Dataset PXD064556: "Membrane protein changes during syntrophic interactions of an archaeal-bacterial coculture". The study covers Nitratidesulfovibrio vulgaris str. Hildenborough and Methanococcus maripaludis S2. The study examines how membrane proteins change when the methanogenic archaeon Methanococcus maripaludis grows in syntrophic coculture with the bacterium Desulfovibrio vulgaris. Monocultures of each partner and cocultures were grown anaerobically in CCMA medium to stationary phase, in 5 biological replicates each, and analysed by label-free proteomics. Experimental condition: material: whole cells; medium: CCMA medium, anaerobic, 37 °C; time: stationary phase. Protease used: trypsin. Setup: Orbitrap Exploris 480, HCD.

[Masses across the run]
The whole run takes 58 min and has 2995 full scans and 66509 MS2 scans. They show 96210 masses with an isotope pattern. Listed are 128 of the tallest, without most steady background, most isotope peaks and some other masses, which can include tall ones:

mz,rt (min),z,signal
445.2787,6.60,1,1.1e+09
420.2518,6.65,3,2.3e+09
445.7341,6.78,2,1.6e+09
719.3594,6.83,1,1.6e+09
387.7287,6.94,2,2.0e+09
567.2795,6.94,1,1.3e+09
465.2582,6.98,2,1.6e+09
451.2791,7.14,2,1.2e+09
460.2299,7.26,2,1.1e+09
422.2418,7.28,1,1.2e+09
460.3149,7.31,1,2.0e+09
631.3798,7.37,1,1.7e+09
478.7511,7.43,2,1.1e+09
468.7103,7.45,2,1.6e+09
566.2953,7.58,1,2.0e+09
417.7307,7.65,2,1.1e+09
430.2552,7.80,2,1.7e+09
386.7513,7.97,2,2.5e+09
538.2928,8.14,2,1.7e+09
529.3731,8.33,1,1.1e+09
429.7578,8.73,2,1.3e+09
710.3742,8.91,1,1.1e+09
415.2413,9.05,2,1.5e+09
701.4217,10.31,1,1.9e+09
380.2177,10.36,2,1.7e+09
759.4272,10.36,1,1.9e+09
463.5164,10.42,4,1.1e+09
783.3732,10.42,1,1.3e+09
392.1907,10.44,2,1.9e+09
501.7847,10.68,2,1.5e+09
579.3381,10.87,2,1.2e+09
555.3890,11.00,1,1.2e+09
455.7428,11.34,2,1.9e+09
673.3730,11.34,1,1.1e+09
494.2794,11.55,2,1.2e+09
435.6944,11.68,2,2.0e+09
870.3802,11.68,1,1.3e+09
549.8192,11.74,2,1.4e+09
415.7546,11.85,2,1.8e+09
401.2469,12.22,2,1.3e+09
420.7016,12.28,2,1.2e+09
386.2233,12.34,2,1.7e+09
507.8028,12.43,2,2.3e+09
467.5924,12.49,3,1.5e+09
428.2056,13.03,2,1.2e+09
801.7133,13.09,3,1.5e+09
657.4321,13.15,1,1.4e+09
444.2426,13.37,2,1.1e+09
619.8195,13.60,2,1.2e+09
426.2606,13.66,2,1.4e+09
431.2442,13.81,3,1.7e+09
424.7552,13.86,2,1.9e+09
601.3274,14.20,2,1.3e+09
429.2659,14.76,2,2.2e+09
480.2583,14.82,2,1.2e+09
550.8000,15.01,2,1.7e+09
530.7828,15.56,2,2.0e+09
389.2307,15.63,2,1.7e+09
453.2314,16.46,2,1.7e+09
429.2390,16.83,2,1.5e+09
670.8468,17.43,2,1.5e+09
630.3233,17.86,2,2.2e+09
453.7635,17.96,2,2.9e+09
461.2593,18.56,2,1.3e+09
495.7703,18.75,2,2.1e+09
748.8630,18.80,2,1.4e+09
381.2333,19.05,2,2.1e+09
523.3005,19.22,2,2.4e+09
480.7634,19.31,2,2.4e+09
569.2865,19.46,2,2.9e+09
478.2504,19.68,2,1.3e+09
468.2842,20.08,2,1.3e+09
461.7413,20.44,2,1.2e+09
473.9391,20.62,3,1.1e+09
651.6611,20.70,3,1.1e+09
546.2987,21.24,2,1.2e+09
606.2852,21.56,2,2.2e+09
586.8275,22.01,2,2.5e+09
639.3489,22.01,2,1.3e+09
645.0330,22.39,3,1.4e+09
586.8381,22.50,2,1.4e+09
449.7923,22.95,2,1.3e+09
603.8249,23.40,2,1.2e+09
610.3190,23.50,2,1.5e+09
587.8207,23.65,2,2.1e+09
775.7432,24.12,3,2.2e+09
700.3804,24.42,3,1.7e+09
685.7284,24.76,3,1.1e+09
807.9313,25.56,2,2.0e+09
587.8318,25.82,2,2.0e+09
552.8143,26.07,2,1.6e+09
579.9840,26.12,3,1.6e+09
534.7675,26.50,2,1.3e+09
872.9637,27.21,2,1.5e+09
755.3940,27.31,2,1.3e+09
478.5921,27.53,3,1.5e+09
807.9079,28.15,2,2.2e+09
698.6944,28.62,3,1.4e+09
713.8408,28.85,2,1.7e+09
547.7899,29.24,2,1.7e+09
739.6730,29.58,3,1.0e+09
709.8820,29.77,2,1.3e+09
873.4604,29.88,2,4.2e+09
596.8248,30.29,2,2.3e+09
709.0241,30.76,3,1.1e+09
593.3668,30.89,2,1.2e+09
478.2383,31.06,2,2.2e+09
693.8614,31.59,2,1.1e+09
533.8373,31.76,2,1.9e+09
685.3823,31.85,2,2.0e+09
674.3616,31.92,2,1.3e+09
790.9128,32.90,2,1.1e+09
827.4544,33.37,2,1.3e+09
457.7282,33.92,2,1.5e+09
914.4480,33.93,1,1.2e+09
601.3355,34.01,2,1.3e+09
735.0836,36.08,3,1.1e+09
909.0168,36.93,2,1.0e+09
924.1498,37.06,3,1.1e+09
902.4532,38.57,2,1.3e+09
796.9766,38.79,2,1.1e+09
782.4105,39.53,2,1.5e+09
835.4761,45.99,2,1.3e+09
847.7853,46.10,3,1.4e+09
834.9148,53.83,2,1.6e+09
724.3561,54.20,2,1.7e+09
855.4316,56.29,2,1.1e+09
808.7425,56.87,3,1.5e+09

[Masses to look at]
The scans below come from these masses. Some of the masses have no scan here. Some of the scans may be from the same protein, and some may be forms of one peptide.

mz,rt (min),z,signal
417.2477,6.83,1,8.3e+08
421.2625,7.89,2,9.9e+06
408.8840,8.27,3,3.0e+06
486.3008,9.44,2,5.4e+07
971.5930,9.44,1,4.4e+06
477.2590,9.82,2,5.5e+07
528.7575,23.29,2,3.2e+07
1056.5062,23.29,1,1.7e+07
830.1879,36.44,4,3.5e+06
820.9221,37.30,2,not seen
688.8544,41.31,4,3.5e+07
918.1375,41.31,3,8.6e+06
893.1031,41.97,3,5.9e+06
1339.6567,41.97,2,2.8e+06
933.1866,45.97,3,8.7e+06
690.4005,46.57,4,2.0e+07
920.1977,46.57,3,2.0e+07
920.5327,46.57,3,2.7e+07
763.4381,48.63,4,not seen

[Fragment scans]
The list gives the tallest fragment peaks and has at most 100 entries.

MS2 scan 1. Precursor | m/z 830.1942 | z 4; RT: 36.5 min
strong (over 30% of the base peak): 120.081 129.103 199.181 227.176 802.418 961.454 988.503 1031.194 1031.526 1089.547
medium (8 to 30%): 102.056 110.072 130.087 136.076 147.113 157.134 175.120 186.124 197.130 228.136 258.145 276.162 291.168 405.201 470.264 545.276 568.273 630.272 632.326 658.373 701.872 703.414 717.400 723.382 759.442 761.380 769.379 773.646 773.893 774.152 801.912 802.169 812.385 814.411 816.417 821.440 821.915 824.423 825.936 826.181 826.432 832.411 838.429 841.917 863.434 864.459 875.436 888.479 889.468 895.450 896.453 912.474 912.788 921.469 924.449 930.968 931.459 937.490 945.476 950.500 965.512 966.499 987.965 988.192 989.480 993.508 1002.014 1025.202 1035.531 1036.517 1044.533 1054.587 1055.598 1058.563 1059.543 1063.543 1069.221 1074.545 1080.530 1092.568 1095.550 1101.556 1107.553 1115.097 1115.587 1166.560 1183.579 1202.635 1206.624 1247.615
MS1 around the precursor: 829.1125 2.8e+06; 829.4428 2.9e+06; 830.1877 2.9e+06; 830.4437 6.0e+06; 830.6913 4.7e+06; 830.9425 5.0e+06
Peak identities: {"immonium E": 102.056, "y(1)-H2O": 129.103, "y(1)-NH3": 130.087, "immonium Y": 136.076, "y(1)": 147.113, "a(2)": 199.181, "b(2)": 227.176, "y(2)-H2O": 258.145, "y(2)": 276.162, "y(3)": 405.201, "b(4)": 470.264, "y(9)++": 545.276, "y(5)": 632.326, "y(11)++": 658.373, "y(6)": 761.380, "y(26)++++": 773.646, "y(26)++++ isotope": 773.893, "y(7)-H2O": 814.411, "precursor-NH3++++": 825.936, "precursor-NH3++++ isotope": 826.181, "precursor-NH3++++ 2nd isotope": 826.432, "y(7)": 832.411, "b(15)-NH3++": 864.459, "y(15)++": 895.450, "y(23)+++": 912.474, "y(16)++": 930.968, "b(16)++": 937.490, "y(8)": 961.454, "y(25)+++": 988.192, "b(17)-NH3++": 993.508, "b(17)++": 1002.014, "y(26)+++": 1031.194, "y(26)+++ isotope": 1031.526, "y(18)-H2O++": 1035.531, "y(18)++": 1044.533, "b(18)++": 1058.563, "y(9)": 1089.547, "y(19)++": 1101.556, "b(19)++": 1115.097, "y(10)": 1202.635}
Suggested sequence: IIENLNKKYNLNADTEELIKEAENIEEK 90%
Source protein: Conserved hypothetical archaeal protein (MMP0914, Q6LYS4, Methanococcus maripaludis)

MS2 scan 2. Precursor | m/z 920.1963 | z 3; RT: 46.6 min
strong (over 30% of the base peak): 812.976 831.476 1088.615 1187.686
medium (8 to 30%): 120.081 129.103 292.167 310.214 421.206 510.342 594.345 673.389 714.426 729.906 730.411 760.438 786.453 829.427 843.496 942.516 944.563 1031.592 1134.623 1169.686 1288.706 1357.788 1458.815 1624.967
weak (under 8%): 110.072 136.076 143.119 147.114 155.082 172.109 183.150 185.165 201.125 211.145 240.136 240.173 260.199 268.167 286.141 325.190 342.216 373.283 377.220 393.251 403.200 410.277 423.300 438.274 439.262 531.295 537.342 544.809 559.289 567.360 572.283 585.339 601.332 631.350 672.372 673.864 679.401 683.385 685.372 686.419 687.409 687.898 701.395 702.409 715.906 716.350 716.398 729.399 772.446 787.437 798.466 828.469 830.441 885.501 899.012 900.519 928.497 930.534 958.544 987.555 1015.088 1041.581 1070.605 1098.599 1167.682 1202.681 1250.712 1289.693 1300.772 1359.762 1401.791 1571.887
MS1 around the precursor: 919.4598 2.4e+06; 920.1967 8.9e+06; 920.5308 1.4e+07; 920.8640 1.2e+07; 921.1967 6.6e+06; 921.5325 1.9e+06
Peak identities: {"immonium H": 110.072, "immonium F": 120.081, "y(1)-H2O": 129.103, "immonium Y": 136.076, "y(1)": 147.114, "int(PG)": 155.082, "int(PL-CO)": 183.150, "int(IS)": 201.125, "int(PL)": 211.145, "y(2)": 260.199, "int(PGI)": 268.167, "b(2)": 292.167, "int(PLV)": 310.214, "int(PGIG)": 325.190, "y(3)": 373.283, "b(3)-H2O": 403.200, "b(3)": 421.206, "int(PLVI)": 423.300, "int(PGIGL)": 438.274, "y(4)": 510.342, "int(PGIGLV)": 537.342, "y(10)++": 544.809, "y(11)-H2O++": 585.339, "y(11)++": 594.345, "b(5)": 631.350, "y(13)++": 679.401, "b(13)++": 701.395, "b(14)++": 729.906, "b(6)": 730.411, "y(6)": 760.438, "b(15)++": 786.453, "y(16)++": 812.976, "y(7)": 831.476, "b(7)": 843.496, "b(18)-H2O++": 899.012, "b(8)": 930.534, "y(8)": 944.563, "y(19)++": 958.544, "b(9)": 987.555, "y(20)++": 1015.088, "y(9)": 1031.592, "y(10)-H2O": 1070.605, "y(10)": 1088.615, "b(10)": 1134.623, "y(23)++": 1169.686, "y(11)": 1187.686, "b(12)": 1288.706, "y(12)": 1300.772, "y(13)": 1357.788, "b(13)": 1401.791, "b(14)": 1458.815, "b(15)": 1571.887, "y(16)": 1624.967}
Suggested sequence: YKEPLVISGFPGIGLVGSIASYHLLK 99%
Source protein: Conserved hypothetical archaeal protein (MMP0914, Q6LYS4, Methanococcus maripaludis)

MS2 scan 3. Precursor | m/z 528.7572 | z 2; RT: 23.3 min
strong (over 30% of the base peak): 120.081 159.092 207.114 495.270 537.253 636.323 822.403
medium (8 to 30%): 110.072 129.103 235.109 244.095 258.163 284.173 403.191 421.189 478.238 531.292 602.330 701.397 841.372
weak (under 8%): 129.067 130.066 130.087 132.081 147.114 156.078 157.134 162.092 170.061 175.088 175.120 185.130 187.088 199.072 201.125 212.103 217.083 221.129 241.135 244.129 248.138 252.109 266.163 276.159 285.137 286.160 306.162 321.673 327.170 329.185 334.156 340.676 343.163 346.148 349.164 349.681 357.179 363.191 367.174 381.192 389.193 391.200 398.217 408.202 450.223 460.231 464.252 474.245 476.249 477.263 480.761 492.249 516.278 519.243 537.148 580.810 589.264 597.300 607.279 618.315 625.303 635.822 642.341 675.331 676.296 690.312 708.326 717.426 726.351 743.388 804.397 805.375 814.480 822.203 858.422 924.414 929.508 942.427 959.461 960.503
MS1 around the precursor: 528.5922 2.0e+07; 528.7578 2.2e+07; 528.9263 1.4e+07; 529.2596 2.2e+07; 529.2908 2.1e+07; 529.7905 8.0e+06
Peak identities: {"immonium F": 120.081, "y(1)-H2O": 129.103, "y(1)-NH3": 130.087, "y(1)": 147.114, "immonium W": 159.092, "int(SE-H2O)": 199.072, "a(2)": 207.114, "int(SE)": 217.083, "b(2)": 235.109, "y(2)": 276.159, "int(FW-CO)": 306.162, "int(FW)": 334.156, "y(3)": 363.191, "y(7)-NH3++": 403.191, "b(3)": 421.189, "y(4)": 450.223, "y(5)-H2O": 519.243, "y(5)": 537.253, "y(6)-H2O": 618.315, "y(6)": 636.323, "y(7)-H2O": 804.397, "y(7)-NH3": 805.375, "y(7)": 822.403}
Suggested sequence: SFWVSSSEK 99%
Source protein: Conserved hypothetical archaeal protein (MMP0914, Q6LYS4, Methanococcus maripaludis)
Probable co-eluting peptide: SFKDFTDTFPNHK (3+, m/z 528.59): y(2) 284.173, y(3) 398.217, y(4) 495.270, b(5) 625.303, y(5) 642.341, b(6) 726.351, y(6) 743.388, b(7) 841.372, b(8) 942.427, y(8) 959.461

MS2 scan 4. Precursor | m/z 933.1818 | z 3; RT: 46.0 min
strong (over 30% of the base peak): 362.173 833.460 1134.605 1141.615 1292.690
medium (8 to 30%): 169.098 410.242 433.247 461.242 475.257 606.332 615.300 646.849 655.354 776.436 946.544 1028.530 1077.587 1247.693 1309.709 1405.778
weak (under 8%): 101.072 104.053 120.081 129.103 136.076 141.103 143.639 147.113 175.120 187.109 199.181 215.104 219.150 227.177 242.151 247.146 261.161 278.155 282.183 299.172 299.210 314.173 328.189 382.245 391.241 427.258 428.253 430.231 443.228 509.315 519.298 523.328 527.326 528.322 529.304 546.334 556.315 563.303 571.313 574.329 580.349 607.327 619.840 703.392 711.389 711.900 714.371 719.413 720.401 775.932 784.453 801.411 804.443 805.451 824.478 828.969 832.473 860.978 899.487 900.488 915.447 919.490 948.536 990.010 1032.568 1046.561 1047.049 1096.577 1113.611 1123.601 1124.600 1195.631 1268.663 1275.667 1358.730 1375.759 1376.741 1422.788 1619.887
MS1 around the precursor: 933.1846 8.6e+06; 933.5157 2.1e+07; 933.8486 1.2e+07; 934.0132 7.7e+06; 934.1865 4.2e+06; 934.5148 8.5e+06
Peak identities: {"immonium Q": 101.072, "immonium M": 104.053, "y(1)-H2O": 129.103, "int(PA-CO)": 141.103, "y(1)": 147.113, "int(PA)": 169.098, "int(SV)": 187.109, "a(2)": 199.181, "b(2)": 227.177, "int(LQ)": 242.151, "y(2)": 278.155, "int(IPA)": 282.183, "int(QLG)": 299.172, "y(3)": 391.241, "b(4)-H2O": 410.242, "b(4)": 428.253, "int(SVKD)": 430.231, "b(5)-H2O": 509.315, "y(5)": 519.298, "int(PALQL)": 523.328, "b(5)": 527.326, "b(10)++": 571.313, "int(PALQLG)": 580.349, "y(6)": 606.332, "b(11)++": 619.840, "b(12)-NH3++": 646.849, "b(12)++": 655.354, "b(13)-NH3++": 703.392, "b(13)++": 711.900, "y(7)": 719.413, "b(14)++": 775.932, "y(8)": 776.436, "y(17)++": 828.969, "b(15)++": 832.473, "y(9)": 833.460, "b(16)++": 860.978, "b(8)": 899.487, "b(8) isotope": 900.488, "y(10)": 946.544, "b(9)": 1028.530, "y(11)": 1077.587, "b(10)-H2O": 1123.601, "b(10)-NH3": 1124.600, "y(12)": 1134.605, "b(10)": 1141.615, "b(24)-NH3++": 1195.631, "y(13)": 1247.693, "b(12)-NH3": 1292.690, "b(12)": 1309.709, "y(14)-NH3": 1358.730, "y(14)": 1375.759, "b(13)-NH3": 1405.778, "b(13)": 1422.788}
Suggested sequence: ILNSVKDEEIPALQLGMIGGISGALMK 99%
Source protein: Conserved hypothetical archaeal protein (MMP0914, Q6LYS4, Methanococcus maripaludis)
Probable co-eluting peptide: FVDVLPYLNTSESLLR (2+, m/z 933.51): y(1) 175.120, b(2) 247.146, b(3) 362.173, b(4) 461.242, b(5) 574.329, y(7) 805.451, y(8) 919.490, y(9) 1032.568

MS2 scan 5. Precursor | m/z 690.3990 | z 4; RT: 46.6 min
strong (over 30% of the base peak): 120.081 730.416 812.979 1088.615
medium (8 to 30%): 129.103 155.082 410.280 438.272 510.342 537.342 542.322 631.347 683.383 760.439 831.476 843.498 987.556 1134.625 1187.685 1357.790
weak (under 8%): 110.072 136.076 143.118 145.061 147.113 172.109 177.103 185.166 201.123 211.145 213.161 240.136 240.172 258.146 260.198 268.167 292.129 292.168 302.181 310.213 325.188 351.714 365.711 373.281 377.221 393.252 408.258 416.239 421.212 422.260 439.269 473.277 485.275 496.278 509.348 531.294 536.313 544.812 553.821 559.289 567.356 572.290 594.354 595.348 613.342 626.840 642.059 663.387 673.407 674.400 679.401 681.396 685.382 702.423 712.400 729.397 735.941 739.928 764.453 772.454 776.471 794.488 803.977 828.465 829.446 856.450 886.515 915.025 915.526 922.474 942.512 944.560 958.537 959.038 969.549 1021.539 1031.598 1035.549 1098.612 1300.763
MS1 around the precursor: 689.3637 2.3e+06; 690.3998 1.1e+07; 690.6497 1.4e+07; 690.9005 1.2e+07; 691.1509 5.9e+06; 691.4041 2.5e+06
The same neutral mass as scan 2, at another charge and at about the same time. The peaks in common include that scan's y(10), y(10)++, y(11), y(12), y(13), y(13)++, y(16)++ and y(19)++.
Peak identities: {"immonium H": 110.072, "immonium F": 120.081, "y(1)-H2O": 129.103, "immonium Y": 136.076, "int(SG)": 145.061, "y(1)": 147.113, "int(PG)": 155.082, "int(LV-CO)": 185.166, "int(IS)": 201.123, "int(PL)": 211.145, "int(LV)": 213.161, "int(KE-H2O)": 240.136, "int(KE)": 258.146, "y(2)": 260.198, "int(PGI)": 268.167, "int(SGF)": 292.129, "b(2)": 292.168, "int(PLV)": 310.213, "int(PGIG)": 325.188, "b(6)++": 365.711, "y(3)": 373.281, "y(7)++": 416.239, "b(3)": 421.212, "int(PGIGL)": 438.272, "b(9)-H2O++": 485.275, "y(4)": 510.342, "int(PGIGLV)": 537.342, "y(16)+++": 542.322, "y(10)++": 544.812, "int(PLVISG)": 567.356, "b(5)-H2O": 613.342, "b(5)": 631.347, "y(5)": 673.407, "y(13)++": 679.401, "a(6)": 702.423, "b(6)-H2O": 712.400, "b(6)": 730.416, "y(14)++": 735.941, "y(6)": 760.439, "y(15)++": 764.453, "y(16)-H2O++": 803.977, "y(16)++": 812.979, "y(7)": 831.476, "b(7)": 843.498, "y(17)++": 886.515, "y(18)++": 915.025, "y(18)++ isotope": 915.526, "y(8)": 944.560, "y(19)++": 958.537, "y(19)++ isotope": 959.038, "b(9)-H2O": 969.549, "b(9)": 987.556, "y(9)": 1031.598, "y(10)": 1088.615, "b(10)": 1134.625, "y(11)": 1187.685, "y(12)": 1300.763, "y(13)": 1357.790}
Suggested sequence: YKEPLVISGFPGIGLVGSIASYHLLK 99%
Source protein: Conserved hypothetical archaeal protein (MMP0914, Q6LYS4, Methanococcus maripaludis)

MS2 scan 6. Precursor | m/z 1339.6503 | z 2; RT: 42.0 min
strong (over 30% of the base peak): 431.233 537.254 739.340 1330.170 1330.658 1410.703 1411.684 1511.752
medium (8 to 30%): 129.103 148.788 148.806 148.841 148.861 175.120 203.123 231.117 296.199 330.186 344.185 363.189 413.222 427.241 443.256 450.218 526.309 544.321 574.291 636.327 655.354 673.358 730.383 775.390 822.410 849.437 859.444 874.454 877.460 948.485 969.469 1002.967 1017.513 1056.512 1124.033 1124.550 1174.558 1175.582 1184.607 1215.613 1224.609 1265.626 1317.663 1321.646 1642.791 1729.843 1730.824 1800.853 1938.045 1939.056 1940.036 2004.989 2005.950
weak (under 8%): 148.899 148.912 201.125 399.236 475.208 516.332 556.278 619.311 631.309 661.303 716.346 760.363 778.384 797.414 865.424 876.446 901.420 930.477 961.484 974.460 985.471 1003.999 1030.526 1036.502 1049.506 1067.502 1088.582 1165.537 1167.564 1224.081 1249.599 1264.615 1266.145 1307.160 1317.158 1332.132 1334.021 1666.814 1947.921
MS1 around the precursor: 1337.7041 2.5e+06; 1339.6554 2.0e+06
Peak identities: {"y(1)-H2O": 129.103, "int(VT)": 201.125, "a(2)": 203.123, "b(2)": 231.117, "b(3)": 330.186, "int(TLE)": 344.185, "y(3)": 363.189, "b(4)-H2O": 413.222, "b(4)": 431.233, "y(4)": 450.218, "b(5)-H2O": 526.309, "y(5)": 537.254, "b(5)": 544.321, "y(6)": 636.327, "b(6)-H2O": 655.354, "b(6)": 673.358, "b(7)": 730.383, "y(7)": 822.410, "b(8)-H2O": 859.444, "y(15)++": 865.424, "b(8)": 877.460, "b(9)-H2O": 930.477, "b(9)": 948.485, "y(8)": 969.469, "y(17)++": 974.460, "y(18)++": 1002.967, "b(10)-H2O": 1017.513, "y(9)": 1056.512, "y(19)++": 1067.502, "y(20)++": 1124.033, "y(21)-H2O++": 1165.537, "y(10)-NH3": 1167.564, "y(21)++": 1174.558, "y(10)": 1184.607, "y(22)++": 1224.081, "b(12)-H2O": 1249.599, "y(23)-H2O++": 1264.615, "precursor-NH3++": 1330.658, "y(12)": 1410.703, "y(13)": 1511.752, "y(14)": 1642.791, "y(15)": 1729.843, "y(16)": 1800.853, "y(17)": 1947.921}
Suggested sequence: MVVTLEGFASMTPEKSFWVSSSEK with an M+1 precursor 99%
Source protein: Conserved hypothetical archaeal protein (MMP0914, Q6LYS4, Methanococcus maripaludis)

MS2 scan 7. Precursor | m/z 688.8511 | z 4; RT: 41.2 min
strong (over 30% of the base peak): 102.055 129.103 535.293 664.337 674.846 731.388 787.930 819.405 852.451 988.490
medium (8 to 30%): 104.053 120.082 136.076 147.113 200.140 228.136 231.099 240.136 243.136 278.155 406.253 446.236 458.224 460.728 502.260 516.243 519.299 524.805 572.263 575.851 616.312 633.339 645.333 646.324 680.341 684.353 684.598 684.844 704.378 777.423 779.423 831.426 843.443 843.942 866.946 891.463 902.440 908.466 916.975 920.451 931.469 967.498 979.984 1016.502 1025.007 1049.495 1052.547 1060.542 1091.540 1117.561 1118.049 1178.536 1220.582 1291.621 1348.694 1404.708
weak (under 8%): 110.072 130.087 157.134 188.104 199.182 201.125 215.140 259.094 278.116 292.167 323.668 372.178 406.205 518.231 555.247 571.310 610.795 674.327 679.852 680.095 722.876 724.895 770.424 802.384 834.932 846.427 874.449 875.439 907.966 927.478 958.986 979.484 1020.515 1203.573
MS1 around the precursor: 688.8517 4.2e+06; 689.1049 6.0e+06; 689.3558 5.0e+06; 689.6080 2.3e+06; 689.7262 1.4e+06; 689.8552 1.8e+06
Peak identities: {"immonium E": 102.055, "immonium M": 104.053, "y(1)-H2O": 129.103, "y(1)-NH3": 130.087, "immonium Y": 136.076, "y(1)": 147.113, "int(NL-CO)": 200.140, "int(EL-CO)": 215.140, "int(NL)": 228.136, "int(TE)": 231.099, "int(EL)": 243.136, "int(EE)": 259.094, "int(YN)": 278.116, "y(2)": 278.155, "b(2)": 292.167, "y(5)-H2O++": 323.668, "int(EEL)": 372.178, "y(3)": 406.253, "y(7)++": 446.236, "int(KEAE)": 458.224, "b(8)++": 460.728, "b(9)-H2O++": 516.243, "int(EEKM)": 518.231, "b(4)": 519.299, "y(4)": 535.293, "y(10)++": 610.795, "b(5)-NH3": 616.312, "b(5)": 633.339, "y(16)+++": 645.333, "y(5)": 664.337, "y(11)++": 674.846, "precursor-H2O++++": 684.353, "precursor-NH3++++": 684.598, "precursor-NH3++++ isotope": 684.844, "b(6)": 704.378, "y(12)-NH3++": 722.876, "y(12)++": 731.388, "y(6)": 777.423, "y(13)-NH3++": 779.423, "y(13)++": 787.930, "b(7)-NH3": 802.384, "b(7)": 819.405, "b(14)++": 831.426, "y(14)-H2O++": 843.443, "y(14)-NH3++": 843.942, "y(14)++": 852.451, "b(15)++": 866.946, "y(22)+++": 875.439, "y(7)": 891.463, "b(8)-H2O": 902.440, "y(15)-H2O++": 907.966, "y(15)-NH3++": 908.466, "y(15)++": 916.975, "b(8)": 920.451, "b(16)++": 931.469, "y(16)-NH3++": 958.986, "y(16)++": 967.498, "b(17)-H2O++": 979.484, "b(17)-NH3++": 979.984, "b(17)++": 988.490, "y(17)-NH3++": 1016.502, "y(8)": 1020.515, "y(17)++": 1025.007, "b(9)": 1049.495, "y(18)++": 1060.542, "y(9)": 1091.540, "y(19)++": 1117.561, "b(10)": 1178.536, "y(10)-NH3": 1203.573, "y(10)": 1220.582, "b(11)": 1291.621, "y(11)": 1348.694, "b(12)": 1404.708}
Suggested sequence: KYNLNADTEELIKEAENIEEKMK 99%
Source protein: Conserved hypothetical archaeal protein (MMP0914, Q6LYS4, Methanococcus maripaludis)

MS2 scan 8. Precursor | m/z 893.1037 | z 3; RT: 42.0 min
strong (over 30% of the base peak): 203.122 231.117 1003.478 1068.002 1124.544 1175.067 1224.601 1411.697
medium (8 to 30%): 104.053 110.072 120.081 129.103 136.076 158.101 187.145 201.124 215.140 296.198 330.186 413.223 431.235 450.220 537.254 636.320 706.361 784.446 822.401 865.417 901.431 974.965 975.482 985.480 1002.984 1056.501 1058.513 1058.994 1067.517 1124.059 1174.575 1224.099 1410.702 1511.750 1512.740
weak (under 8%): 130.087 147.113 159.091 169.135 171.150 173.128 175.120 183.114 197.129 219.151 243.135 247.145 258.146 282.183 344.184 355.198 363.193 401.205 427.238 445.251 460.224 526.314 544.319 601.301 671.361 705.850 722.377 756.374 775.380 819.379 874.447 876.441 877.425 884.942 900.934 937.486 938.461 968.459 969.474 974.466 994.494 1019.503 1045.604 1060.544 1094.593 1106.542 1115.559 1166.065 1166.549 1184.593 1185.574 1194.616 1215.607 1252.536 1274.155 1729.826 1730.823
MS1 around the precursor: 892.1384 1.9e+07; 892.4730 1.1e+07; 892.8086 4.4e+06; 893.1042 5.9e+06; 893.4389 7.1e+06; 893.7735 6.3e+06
Compared with scan 3, the neutral mass is about 1620.79 Da heavier. Shared peaks include scan 3's y(1), y(3), y(4), y(5), y(6) and y(7).
Peak identities: {"immonium M": 104.053, "immonium F": 120.081, "y(1)-H2O": 129.103, "y(1)-NH3": 130.087, "y(1)": 147.113, "immonium W": 159.091, "int(VT-CO)": 173.128, "int(VT-H2O)": 183.114, "int(TL-CO)": 187.145, "int(TL-H2O)": 197.129, "int(VT)": 201.124, "a(2)": 203.122, "int(TL)": 215.140, "b(2)": 231.117, "int(LE)": 243.135, "y(2)-H2O": 258.146, "b(3)": 330.186, "int(TLE)": 344.184, "int(PEK)": 355.198, "y(3)": 363.193, "int(TLEG)": 401.205, "b(4)-H2O": 413.223, "b(4)": 431.235, "y(4)": 450.220, "int(WVSS)": 460.224, "b(5)-H2O": 526.314, "y(5)": 537.254, "b(5)": 544.319, "y(6)": 636.320, "y(12)++": 705.850, "y(13)++": 756.374, "int(PEKSFW)": 775.380, "y(7)": 822.401, "y(15)++": 865.417, "y(16)++": 900.934, "y(16)++ isotope": 901.431, "y(8)": 969.474, "y(17)++": 974.466, "y(18)++": 1002.984, "y(18)++ isotope": 1003.478, "y(9)": 1056.501, "y(19)-NH3++": 1058.994, "y(21)-NH3++": 1166.065, "b(11)": 1166.549, "y(21)++": 1174.575, "y(10)": 1184.593, "y(22)++": 1224.099, "y(12)": 1410.702, "y(12) isotope": 1411.697, "y(13)": 1511.750, "y(15)": 1729.826, "y(15) isotope": 1730.823}
Suggested sequence: MVVTLEGFASMTPEKSFWVSSSEK 99%
Source protein: Conserved hypothetical archaeal protein (MMP0914, Q6LYS4, Methanococcus maripaludis)

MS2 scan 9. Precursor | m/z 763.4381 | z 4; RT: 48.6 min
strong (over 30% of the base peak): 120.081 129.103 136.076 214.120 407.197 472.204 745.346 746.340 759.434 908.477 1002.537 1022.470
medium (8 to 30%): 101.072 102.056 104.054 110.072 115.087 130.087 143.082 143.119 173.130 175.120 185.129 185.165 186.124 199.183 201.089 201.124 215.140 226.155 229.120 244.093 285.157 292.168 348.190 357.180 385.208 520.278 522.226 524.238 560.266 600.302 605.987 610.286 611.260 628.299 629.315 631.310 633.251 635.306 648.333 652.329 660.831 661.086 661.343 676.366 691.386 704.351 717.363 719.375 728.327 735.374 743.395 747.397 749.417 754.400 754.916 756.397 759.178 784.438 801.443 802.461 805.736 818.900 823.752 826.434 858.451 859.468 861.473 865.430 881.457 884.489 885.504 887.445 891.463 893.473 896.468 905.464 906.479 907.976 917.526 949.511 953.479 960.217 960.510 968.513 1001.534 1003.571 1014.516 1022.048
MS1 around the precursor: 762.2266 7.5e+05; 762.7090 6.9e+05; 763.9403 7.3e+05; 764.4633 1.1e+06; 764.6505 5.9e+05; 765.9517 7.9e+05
Peak identities: no ion series assigned
Suggested sequence: no reliable match

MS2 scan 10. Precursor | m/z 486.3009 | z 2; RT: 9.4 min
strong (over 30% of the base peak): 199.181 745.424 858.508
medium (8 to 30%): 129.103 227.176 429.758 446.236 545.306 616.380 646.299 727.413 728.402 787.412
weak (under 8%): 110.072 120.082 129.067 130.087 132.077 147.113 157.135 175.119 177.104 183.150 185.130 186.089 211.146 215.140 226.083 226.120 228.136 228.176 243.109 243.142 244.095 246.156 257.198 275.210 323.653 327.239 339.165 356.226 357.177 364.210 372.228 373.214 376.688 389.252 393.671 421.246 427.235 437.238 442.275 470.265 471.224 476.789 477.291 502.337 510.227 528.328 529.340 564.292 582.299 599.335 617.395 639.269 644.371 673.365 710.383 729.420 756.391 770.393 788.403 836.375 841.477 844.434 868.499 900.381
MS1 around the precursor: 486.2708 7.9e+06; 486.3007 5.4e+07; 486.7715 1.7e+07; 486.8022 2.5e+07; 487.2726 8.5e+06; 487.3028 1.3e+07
Relative to scan 1, this peptide measures about 2346.16 Da lighter. The peaks in common include that scan's b(2), b(4) and y(1).
Peak identities: {"y(1)-H2O": 129.103, "y(1)-NH3": 130.087, "y(1)": 147.113, "a(2)": 199.181, "int(EN-H2O)": 226.083, "b(2)": 227.176, "int(NL)": 228.136, "int(EN)": 244.095, "y(2)-H2O": 257.198, "y(2)": 275.210, "int(IEN-H2O)": 339.165, "int(IEN)": 357.177, "y(6)-H2O++": 364.210, "y(3)-NH3": 372.228, "y(6)++": 373.214, "y(3)": 389.252, "y(7)-NH3++": 421.246, "y(7)++": 429.758, "b(4)": 470.265, "int(ENLN)": 471.224, "precursor-H2O++": 477.291, "y(4)": 502.337, "y(5)": 616.380, "y(6)-H2O": 727.413, "y(6)-NH3": 728.402, "y(6)": 745.424, "y(7)-NH3": 841.477, "y(7)": 858.508}
Suggested sequence: IIENLNKK 99%
Source protein: Conserved hypothetical archaeal protein (MMP0914, Q6LYS4, Methanococcus maripaludis)
Probable co-eluting peptide: AGGFESM(+15.99)EK (2+, m/z 486.21): b(2) 129.067, b(3) 186.089, y(4) 510.227, y(5) 639.269, y(8) 900.381

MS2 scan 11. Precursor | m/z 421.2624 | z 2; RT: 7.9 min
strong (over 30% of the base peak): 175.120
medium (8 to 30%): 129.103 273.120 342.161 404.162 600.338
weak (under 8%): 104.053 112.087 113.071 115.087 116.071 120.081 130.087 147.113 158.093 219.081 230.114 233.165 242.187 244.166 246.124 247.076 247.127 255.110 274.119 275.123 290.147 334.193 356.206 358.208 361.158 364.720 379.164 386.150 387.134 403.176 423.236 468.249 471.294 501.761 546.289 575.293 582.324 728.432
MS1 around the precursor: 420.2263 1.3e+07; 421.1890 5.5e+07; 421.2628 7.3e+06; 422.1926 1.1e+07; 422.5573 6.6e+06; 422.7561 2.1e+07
Peak identities: {"y(1)-H2O": 129.103, "y(1)-NH3": 130.087, "y(1)": 147.113, "b(2)": 242.187, "y(2)": 244.166, "y(6)-NH3++": 356.206, "y(3)": 358.208, "y(6)++": 364.720, "y(4)": 471.294, "y(5)-H2O": 582.324, "y(5)": 600.338, "y(6)": 728.432}
Suggested sequence: LKEINPK 99%
Source protein: Conserved hypothetical archaeal protein (MMP0914, Q6LYS4, Methanococcus maripaludis)

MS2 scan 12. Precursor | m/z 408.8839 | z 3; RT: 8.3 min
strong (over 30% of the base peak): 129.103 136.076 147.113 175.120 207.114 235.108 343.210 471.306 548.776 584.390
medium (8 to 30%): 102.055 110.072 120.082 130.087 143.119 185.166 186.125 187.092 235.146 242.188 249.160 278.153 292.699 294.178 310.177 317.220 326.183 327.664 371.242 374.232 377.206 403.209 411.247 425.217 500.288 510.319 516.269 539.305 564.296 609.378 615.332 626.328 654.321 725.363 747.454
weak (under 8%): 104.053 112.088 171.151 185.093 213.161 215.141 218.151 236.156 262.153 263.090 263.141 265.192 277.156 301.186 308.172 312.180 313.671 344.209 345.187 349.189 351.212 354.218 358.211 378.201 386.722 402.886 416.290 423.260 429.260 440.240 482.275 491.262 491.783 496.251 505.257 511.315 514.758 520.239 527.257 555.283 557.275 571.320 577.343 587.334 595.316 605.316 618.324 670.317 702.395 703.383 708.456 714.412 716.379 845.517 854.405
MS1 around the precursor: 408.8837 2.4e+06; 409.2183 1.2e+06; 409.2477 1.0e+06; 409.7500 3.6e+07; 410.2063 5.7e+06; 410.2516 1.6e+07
Peak identities: {"immonium E": 102.055, "immonium M": 104.053, "immonium R-NH3": 112.088, "immonium F": 120.082, "b(3)++": 186.125, "y(2)-CH4SO": 215.141, "b(5)-H2O++": 277.156, "b(3)-NH3": 354.218, "b(3)": 371.242, "precursor-H2O+++": 402.886, "precursor-NH3+++": 403.209, "b(4)-H2O": 482.275, "b(4)": 500.288, "b(5)": 571.320, "y(5)": 654.321, "y(6)": 725.363, "y(7)": 854.405}
Suggested sequence: TRIEAFVEM(+15.99)I 65%; else TRLEAFVEM(+15.99)I 5%; else none of these 30%
Source protein: 2-hydroxyglutaryl-CoA dehydratase (Component D) related protein (MMP0346, Q6M0C5, Methanococcus maripaludis), if the peptide is right
Probable co-eluting peptide: AGLHHVVVVHR (3+, m/z 408.58): y(1) 175.120, y(2) 312.180, y(3) 411.247, y(4) 510.319, b(5) 516.269, y(6) 708.456, b(7) 714.412, y(7) 845.517

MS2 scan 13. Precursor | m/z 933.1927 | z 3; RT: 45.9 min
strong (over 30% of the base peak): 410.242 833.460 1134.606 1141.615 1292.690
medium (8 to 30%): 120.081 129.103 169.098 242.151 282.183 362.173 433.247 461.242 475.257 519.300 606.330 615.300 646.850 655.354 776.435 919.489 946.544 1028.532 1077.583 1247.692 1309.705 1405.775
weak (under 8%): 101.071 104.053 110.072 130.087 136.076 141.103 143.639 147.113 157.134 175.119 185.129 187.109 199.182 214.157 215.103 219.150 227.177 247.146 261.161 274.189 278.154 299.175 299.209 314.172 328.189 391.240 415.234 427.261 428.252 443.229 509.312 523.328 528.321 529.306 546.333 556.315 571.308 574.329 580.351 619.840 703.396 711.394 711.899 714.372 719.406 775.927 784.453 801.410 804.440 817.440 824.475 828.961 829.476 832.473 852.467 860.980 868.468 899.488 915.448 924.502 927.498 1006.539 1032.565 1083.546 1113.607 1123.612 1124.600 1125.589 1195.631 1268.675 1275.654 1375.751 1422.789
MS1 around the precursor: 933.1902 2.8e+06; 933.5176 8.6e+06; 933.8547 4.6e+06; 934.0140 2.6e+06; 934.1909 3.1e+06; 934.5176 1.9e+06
The same precursor as scan 4 and at about the same time. Recurring here: scan 4's y(8), y(9), y(10), y(11), y(12), y(13), y(14) and y(17)++.
Peak identities: {"immonium Q": 101.071, "immonium M": 104.053, "y(1)-H2O": 129.103, "y(1)-NH3": 130.087, "int(PA-CO)": 141.103, "y(1)": 147.113, "int(AL-CO)": 157.134, "int(PA)": 169.098, "int(AL)": 185.129, "int(SV)": 187.109, "a(2)": 199.182, "int(LQ-CO)": 214.157, "b(2)": 227.177, "int(LQ)": 242.151, "y(2)": 278.154, "int(IPA)": 282.183, "int(QLG)": 299.175, "y(3)": 391.240, "b(4)-H2O": 410.242, "b(4)": 428.252, "b(5)-H2O": 509.312, "y(5)": 519.300, "int(PALQL)": 523.328, "b(10)++": 571.308, "int(PALQLG)": 580.351, "y(6)": 606.330, "b(11)++": 619.840, "b(12)++": 655.354, "b(13)++": 711.899, "b(14)++": 775.927, "y(8)": 776.435, "y(17)++": 828.961, "b(15)++": 832.473, "y(9)": 833.460, "b(16)-NH3++": 852.467, "b(16)++": 860.980, "b(8)": 899.488, "precursor-NH3+++": 927.498, "y(10)": 946.544, "b(9)": 1028.532, "y(11)": 1077.583, "b(10)-H2O": 1123.612, "y(12)": 1134.606, "b(10)": 1141.615, "b(24)-NH3++": 1195.631, "y(13)": 1247.692, "b(12)-NH3": 1292.690, "b(12)": 1309.705, "y(14)": 1375.751, "b(13)-NH3": 1405.775, "b(13)": 1422.789}
Suggested sequence: ILNSVKDEEIPALQLGMIGGISGALMK 90%
Source protein: Conserved hypothetical archaeal protein (MMP0914, Q6LYS4, Methanococcus maripaludis)
Probable co-eluting peptide: FVDVLPYLNTSESLLR (2+, m/z 933.51): y(1) 175.119, b(2) 247.146, b(3) 362.173, b(4) 461.242, b(5) 574.329, y(8) 919.489

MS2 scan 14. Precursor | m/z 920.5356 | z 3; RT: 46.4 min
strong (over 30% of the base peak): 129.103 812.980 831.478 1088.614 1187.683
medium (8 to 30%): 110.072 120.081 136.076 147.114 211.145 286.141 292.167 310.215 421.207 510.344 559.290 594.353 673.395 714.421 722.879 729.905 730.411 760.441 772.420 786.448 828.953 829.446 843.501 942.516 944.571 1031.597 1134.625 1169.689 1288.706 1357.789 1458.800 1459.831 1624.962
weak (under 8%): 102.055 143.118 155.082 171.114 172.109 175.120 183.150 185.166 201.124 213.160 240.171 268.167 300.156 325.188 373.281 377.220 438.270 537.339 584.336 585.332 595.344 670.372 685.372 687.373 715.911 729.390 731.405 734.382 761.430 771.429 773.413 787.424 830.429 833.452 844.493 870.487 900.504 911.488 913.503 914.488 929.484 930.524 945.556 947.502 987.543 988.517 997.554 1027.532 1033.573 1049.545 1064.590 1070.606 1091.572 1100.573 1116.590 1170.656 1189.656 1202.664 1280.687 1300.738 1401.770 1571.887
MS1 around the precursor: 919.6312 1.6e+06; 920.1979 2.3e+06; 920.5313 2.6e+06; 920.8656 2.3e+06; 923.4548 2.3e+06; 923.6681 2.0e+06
Peak identities: {"immonium E": 102.055, "immonium H": 110.072, "immonium F": 120.081, "y(1)-H2O": 129.103, "immonium Y": 136.076, "int(GI-CO)": 143.118, "y(1)": 147.114, "int(PG)": 155.082, "int(GI)": 171.114, "int(PL-CO)": 183.150, "int(LV-CO)": 185.166, "int(IS)": 201.124, "int(PL)": 211.145, "int(LV)": 213.160, "int(PGI)": 268.167, "b(2)": 292.167, "int(PLV)": 310.215, "int(PGIG)": 325.188, "y(3)": 373.281, "b(3)": 421.207, "int(PGIGL)": 438.270, "y(4)": 510.344, "int(PGIGLV)": 537.339, "b(10)-NH3++": 559.290, "y(11)-H2O++": 585.332, "y(11)++": 594.353, "y(5)": 673.395, "b(14)++": 729.905, "b(6)": 730.411, "y(6)": 760.441, "b(15)++": 786.448, "y(16)++": 812.980, "y(7)": 831.478, "b(7)": 843.501, "b(8)-NH3": 913.503, "b(8)": 930.524, "y(8)": 944.571, "b(9)": 987.543, "y(9)": 1031.597, "y(10)-H2O": 1070.606, "y(10)": 1088.614, "b(10)-H2O": 1116.590, "b(10)": 1134.625, "y(23)++": 1169.689, "y(11)-NH3": 1170.656, "y(11)": 1187.683, "b(12)": 1288.706, "y(12)": 1300.738, "y(13)": 1357.789, "b(13)": 1401.770, "b(14)": 1458.800, "b(15)": 1571.887, "y(16)": 1624.962}
Suggested sequence: YKEPLVISGFPGIGLVGSIASYHLLK with an M+1 precursor 99%
Source protein: Conserved hypothetical archaeal protein (MMP0914, Q6LYS4, Methanococcus maripaludis)

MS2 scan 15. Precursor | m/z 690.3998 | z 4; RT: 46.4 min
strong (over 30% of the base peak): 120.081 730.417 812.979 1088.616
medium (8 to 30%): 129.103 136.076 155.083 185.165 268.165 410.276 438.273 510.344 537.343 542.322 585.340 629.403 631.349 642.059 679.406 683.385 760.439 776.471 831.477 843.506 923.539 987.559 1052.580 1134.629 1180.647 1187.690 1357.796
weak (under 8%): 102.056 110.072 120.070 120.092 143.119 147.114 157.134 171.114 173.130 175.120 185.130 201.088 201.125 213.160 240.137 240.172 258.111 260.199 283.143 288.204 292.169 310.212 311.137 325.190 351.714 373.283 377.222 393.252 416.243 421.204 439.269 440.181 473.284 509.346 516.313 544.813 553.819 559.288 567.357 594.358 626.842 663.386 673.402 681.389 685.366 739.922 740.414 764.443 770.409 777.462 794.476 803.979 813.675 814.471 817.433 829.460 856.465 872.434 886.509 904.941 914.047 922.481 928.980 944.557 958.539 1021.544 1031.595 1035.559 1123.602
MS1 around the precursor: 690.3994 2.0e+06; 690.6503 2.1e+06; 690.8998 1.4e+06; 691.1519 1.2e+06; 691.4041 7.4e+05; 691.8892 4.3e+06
Same neutral mass as scan 2, in a different charge state and at about the same time. The peaks in common include that scan's y(9), y(10), y(10)++, y(11), y(13), y(13)++, y(16)++ and y(19)++.
Peak identities: {"immonium E": 102.056, "immonium H": 110.072, "immonium F": 120.081, "y(1)-H2O": 129.103, "immonium Y": 136.076, "int(GI-CO)": 143.119, "y(1)": 147.114, "int(PG)": 155.083, "int(IA-CO)": 157.134, "int(GI)": 171.114, "int(IS-CO)": 173.130, "int(IA)": 185.130, "int(LV-CO)": 185.165, "int(IS)": 201.125, "int(LV)": 213.160, "y(2)": 260.199, "int(PGI)": 268.165, "b(2)": 292.169, "int(PLV)": 310.212, "int(PGIG)": 325.190, "y(3)": 373.283, "y(7)++": 416.243, "int(PGIGL)": 438.273, "y(4)": 510.344, "int(PGIGLV)": 537.343, "y(16)+++": 542.322, "y(10)++": 544.813, "int(PLVISG)": 567.357, "y(11)-H2O++": 585.340, "b(5)": 631.349, "y(5)": 673.402, "y(13)++": 679.406, "b(6)": 730.417, "y(6)": 760.439, "y(15)++": 764.443, "y(16)-H2O++": 803.979, "y(16)++": 812.979, "y(7)": 831.477, "b(7)": 843.506, "y(17)++": 886.509, "y(8)": 944.557, "y(19)++": 958.539, "b(9)": 987.559, "y(9)": 1031.595, "y(10)": 1088.616, "b(10)": 1134.629, "y(11)": 1187.690, "y(13)": 1357.796}
Suggested sequence: YKEPLVISGFPGIGLVGSIASYHLLK 99%
Source protein: Conserved hypothetical archaeal protein (MMP0914, Q6LYS4, Methanococcus maripaludis)
Probable co-eluting peptide: EAGAEFFLLDLR (2+, m/z 690.87): y(1) 175.120, b(2) 201.088, b(3) 258.111, y(2) 288.204, y(5) 629.403, y(6) 776.471, y(7) 923.539, y(8) 1052.580, y(10) 1180.647

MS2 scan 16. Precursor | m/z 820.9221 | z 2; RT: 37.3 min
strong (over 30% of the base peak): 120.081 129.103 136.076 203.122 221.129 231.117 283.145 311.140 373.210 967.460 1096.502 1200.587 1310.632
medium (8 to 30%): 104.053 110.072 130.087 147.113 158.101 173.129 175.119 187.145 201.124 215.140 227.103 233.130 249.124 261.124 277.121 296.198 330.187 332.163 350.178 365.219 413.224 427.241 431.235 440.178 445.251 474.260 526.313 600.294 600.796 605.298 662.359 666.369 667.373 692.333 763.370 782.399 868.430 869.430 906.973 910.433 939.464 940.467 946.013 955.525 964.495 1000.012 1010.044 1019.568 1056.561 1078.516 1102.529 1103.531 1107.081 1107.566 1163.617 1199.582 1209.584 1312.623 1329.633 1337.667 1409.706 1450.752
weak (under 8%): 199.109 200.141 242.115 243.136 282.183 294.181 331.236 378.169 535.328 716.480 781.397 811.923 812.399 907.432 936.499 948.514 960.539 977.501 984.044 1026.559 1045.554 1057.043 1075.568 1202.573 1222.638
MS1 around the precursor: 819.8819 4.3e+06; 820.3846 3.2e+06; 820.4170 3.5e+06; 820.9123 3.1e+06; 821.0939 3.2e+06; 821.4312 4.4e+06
Peak identities: {"immonium M": 104.053, "immonium F": 120.081, "y(1)-H2O": 129.103, "y(1)-NH3": 130.087, "y(1)": 147.113, "a(2)": 203.122, "b(2)": 231.117, "b(3)": 330.187, "y(3)": 373.210, "b(4)-H2O": 413.224, "b(4)": 431.235, "y(4)": 474.260, "b(5)-H2O": 526.313, "y(5)": 605.298, "y(6)": 692.333, "y(7)": 763.370, "y(8)": 910.433, "y(9)": 967.460, "y(10)": 1096.502, "y(11)": 1209.584, "y(12)": 1310.632, "y(13)": 1409.706}
Suggested sequence: MVVTLEGFASMTPEK with an M+1 precursor 90%
Source protein: Conserved hypothetical archaeal protein (MMP0914, Q6LYS4, Methanococcus maripaludis)

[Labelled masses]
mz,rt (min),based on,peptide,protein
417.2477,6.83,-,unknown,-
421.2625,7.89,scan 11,LKEINPK,Conserved hypothetical archaeal protein (Q6LYS4)
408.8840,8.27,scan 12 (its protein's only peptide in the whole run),TRIEAFVEM(+15.99)I (uncertain),"2-hydroxyglutaryl-CoA dehydratase (Component D) related protein (Q6M0C5), if the peptide is right (rests on one peptide)"
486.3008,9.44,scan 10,IIENLNKK,Conserved hypothetical archaeal protein (Q6LYS4)
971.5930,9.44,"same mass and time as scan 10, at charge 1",IIENLNKK,Conserved hypothetical archaeal protein (Q6LYS4)
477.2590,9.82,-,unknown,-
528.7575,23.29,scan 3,SFWVSSSEK,Conserved hypothetical archaeal protein (Q6LYS4)
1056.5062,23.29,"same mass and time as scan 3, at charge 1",SFWVSSSEK,Conserved hypothetical archaeal protein (Q6LYS4)
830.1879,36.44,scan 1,IIENLNKKYNLNADTEELIKEAENIEEK,Conserved hypothetical archaeal protein (Q6LYS4)
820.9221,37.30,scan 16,MVVTLEGFASMTPEK with an M+1 precursor,Conserved hypothetical archaeal protein (Q6LYS4)
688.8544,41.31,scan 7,KYNLNADTEELIKEAENIEEKMK,Conserved hypothetical archaeal protein (Q6LYS4)
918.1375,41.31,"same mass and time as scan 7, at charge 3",KYNLNADTEELIKEAENIEEKMK,Conserved hypothetical archaeal protein (Q6LYS4)
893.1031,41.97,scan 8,MVVTLEGFASMTPEKSFWVSSSEK,Conserved hypothetical archaeal protein (Q6LYS4)
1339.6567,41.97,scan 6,MVVTLEGFASMTPEKSFWVSSSEK with an M+1 precursor,Conserved hypothetical archaeal protein (Q6LYS4)
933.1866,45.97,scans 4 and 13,ILNSVKDEEIPALQLGMIGGISGALMK,Conserved hypothetical archaeal protein (Q6LYS4)
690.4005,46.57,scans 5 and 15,YKEPLVISGFPGIGLVGSIASYHLLK,Conserved hypothetical archaeal protein (Q6LYS4)
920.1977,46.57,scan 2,YKEPLVISGFPGIGLVGSIASYHLLK,Conserved hypothetical archaeal protein (Q6LYS4)
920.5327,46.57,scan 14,YKEPLVISGFPGIGLVGSIASYHLLK with an M+1 precursor,Conserved hypothetical archaeal protein (Q6LYS4)
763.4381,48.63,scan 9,unknown,-

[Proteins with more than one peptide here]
- Scans 1, 2, 3, 4, 5, 6, 7, 8, 10, 11, 13, 14, 15 and 16: 9 peptides of Conserved hypothetical archaeal protein (MMP0914, Q6LYS4, Methanococcus maripaludis). These scans cover residues 11-36, 99-156 and 185-214 of its 235 residues.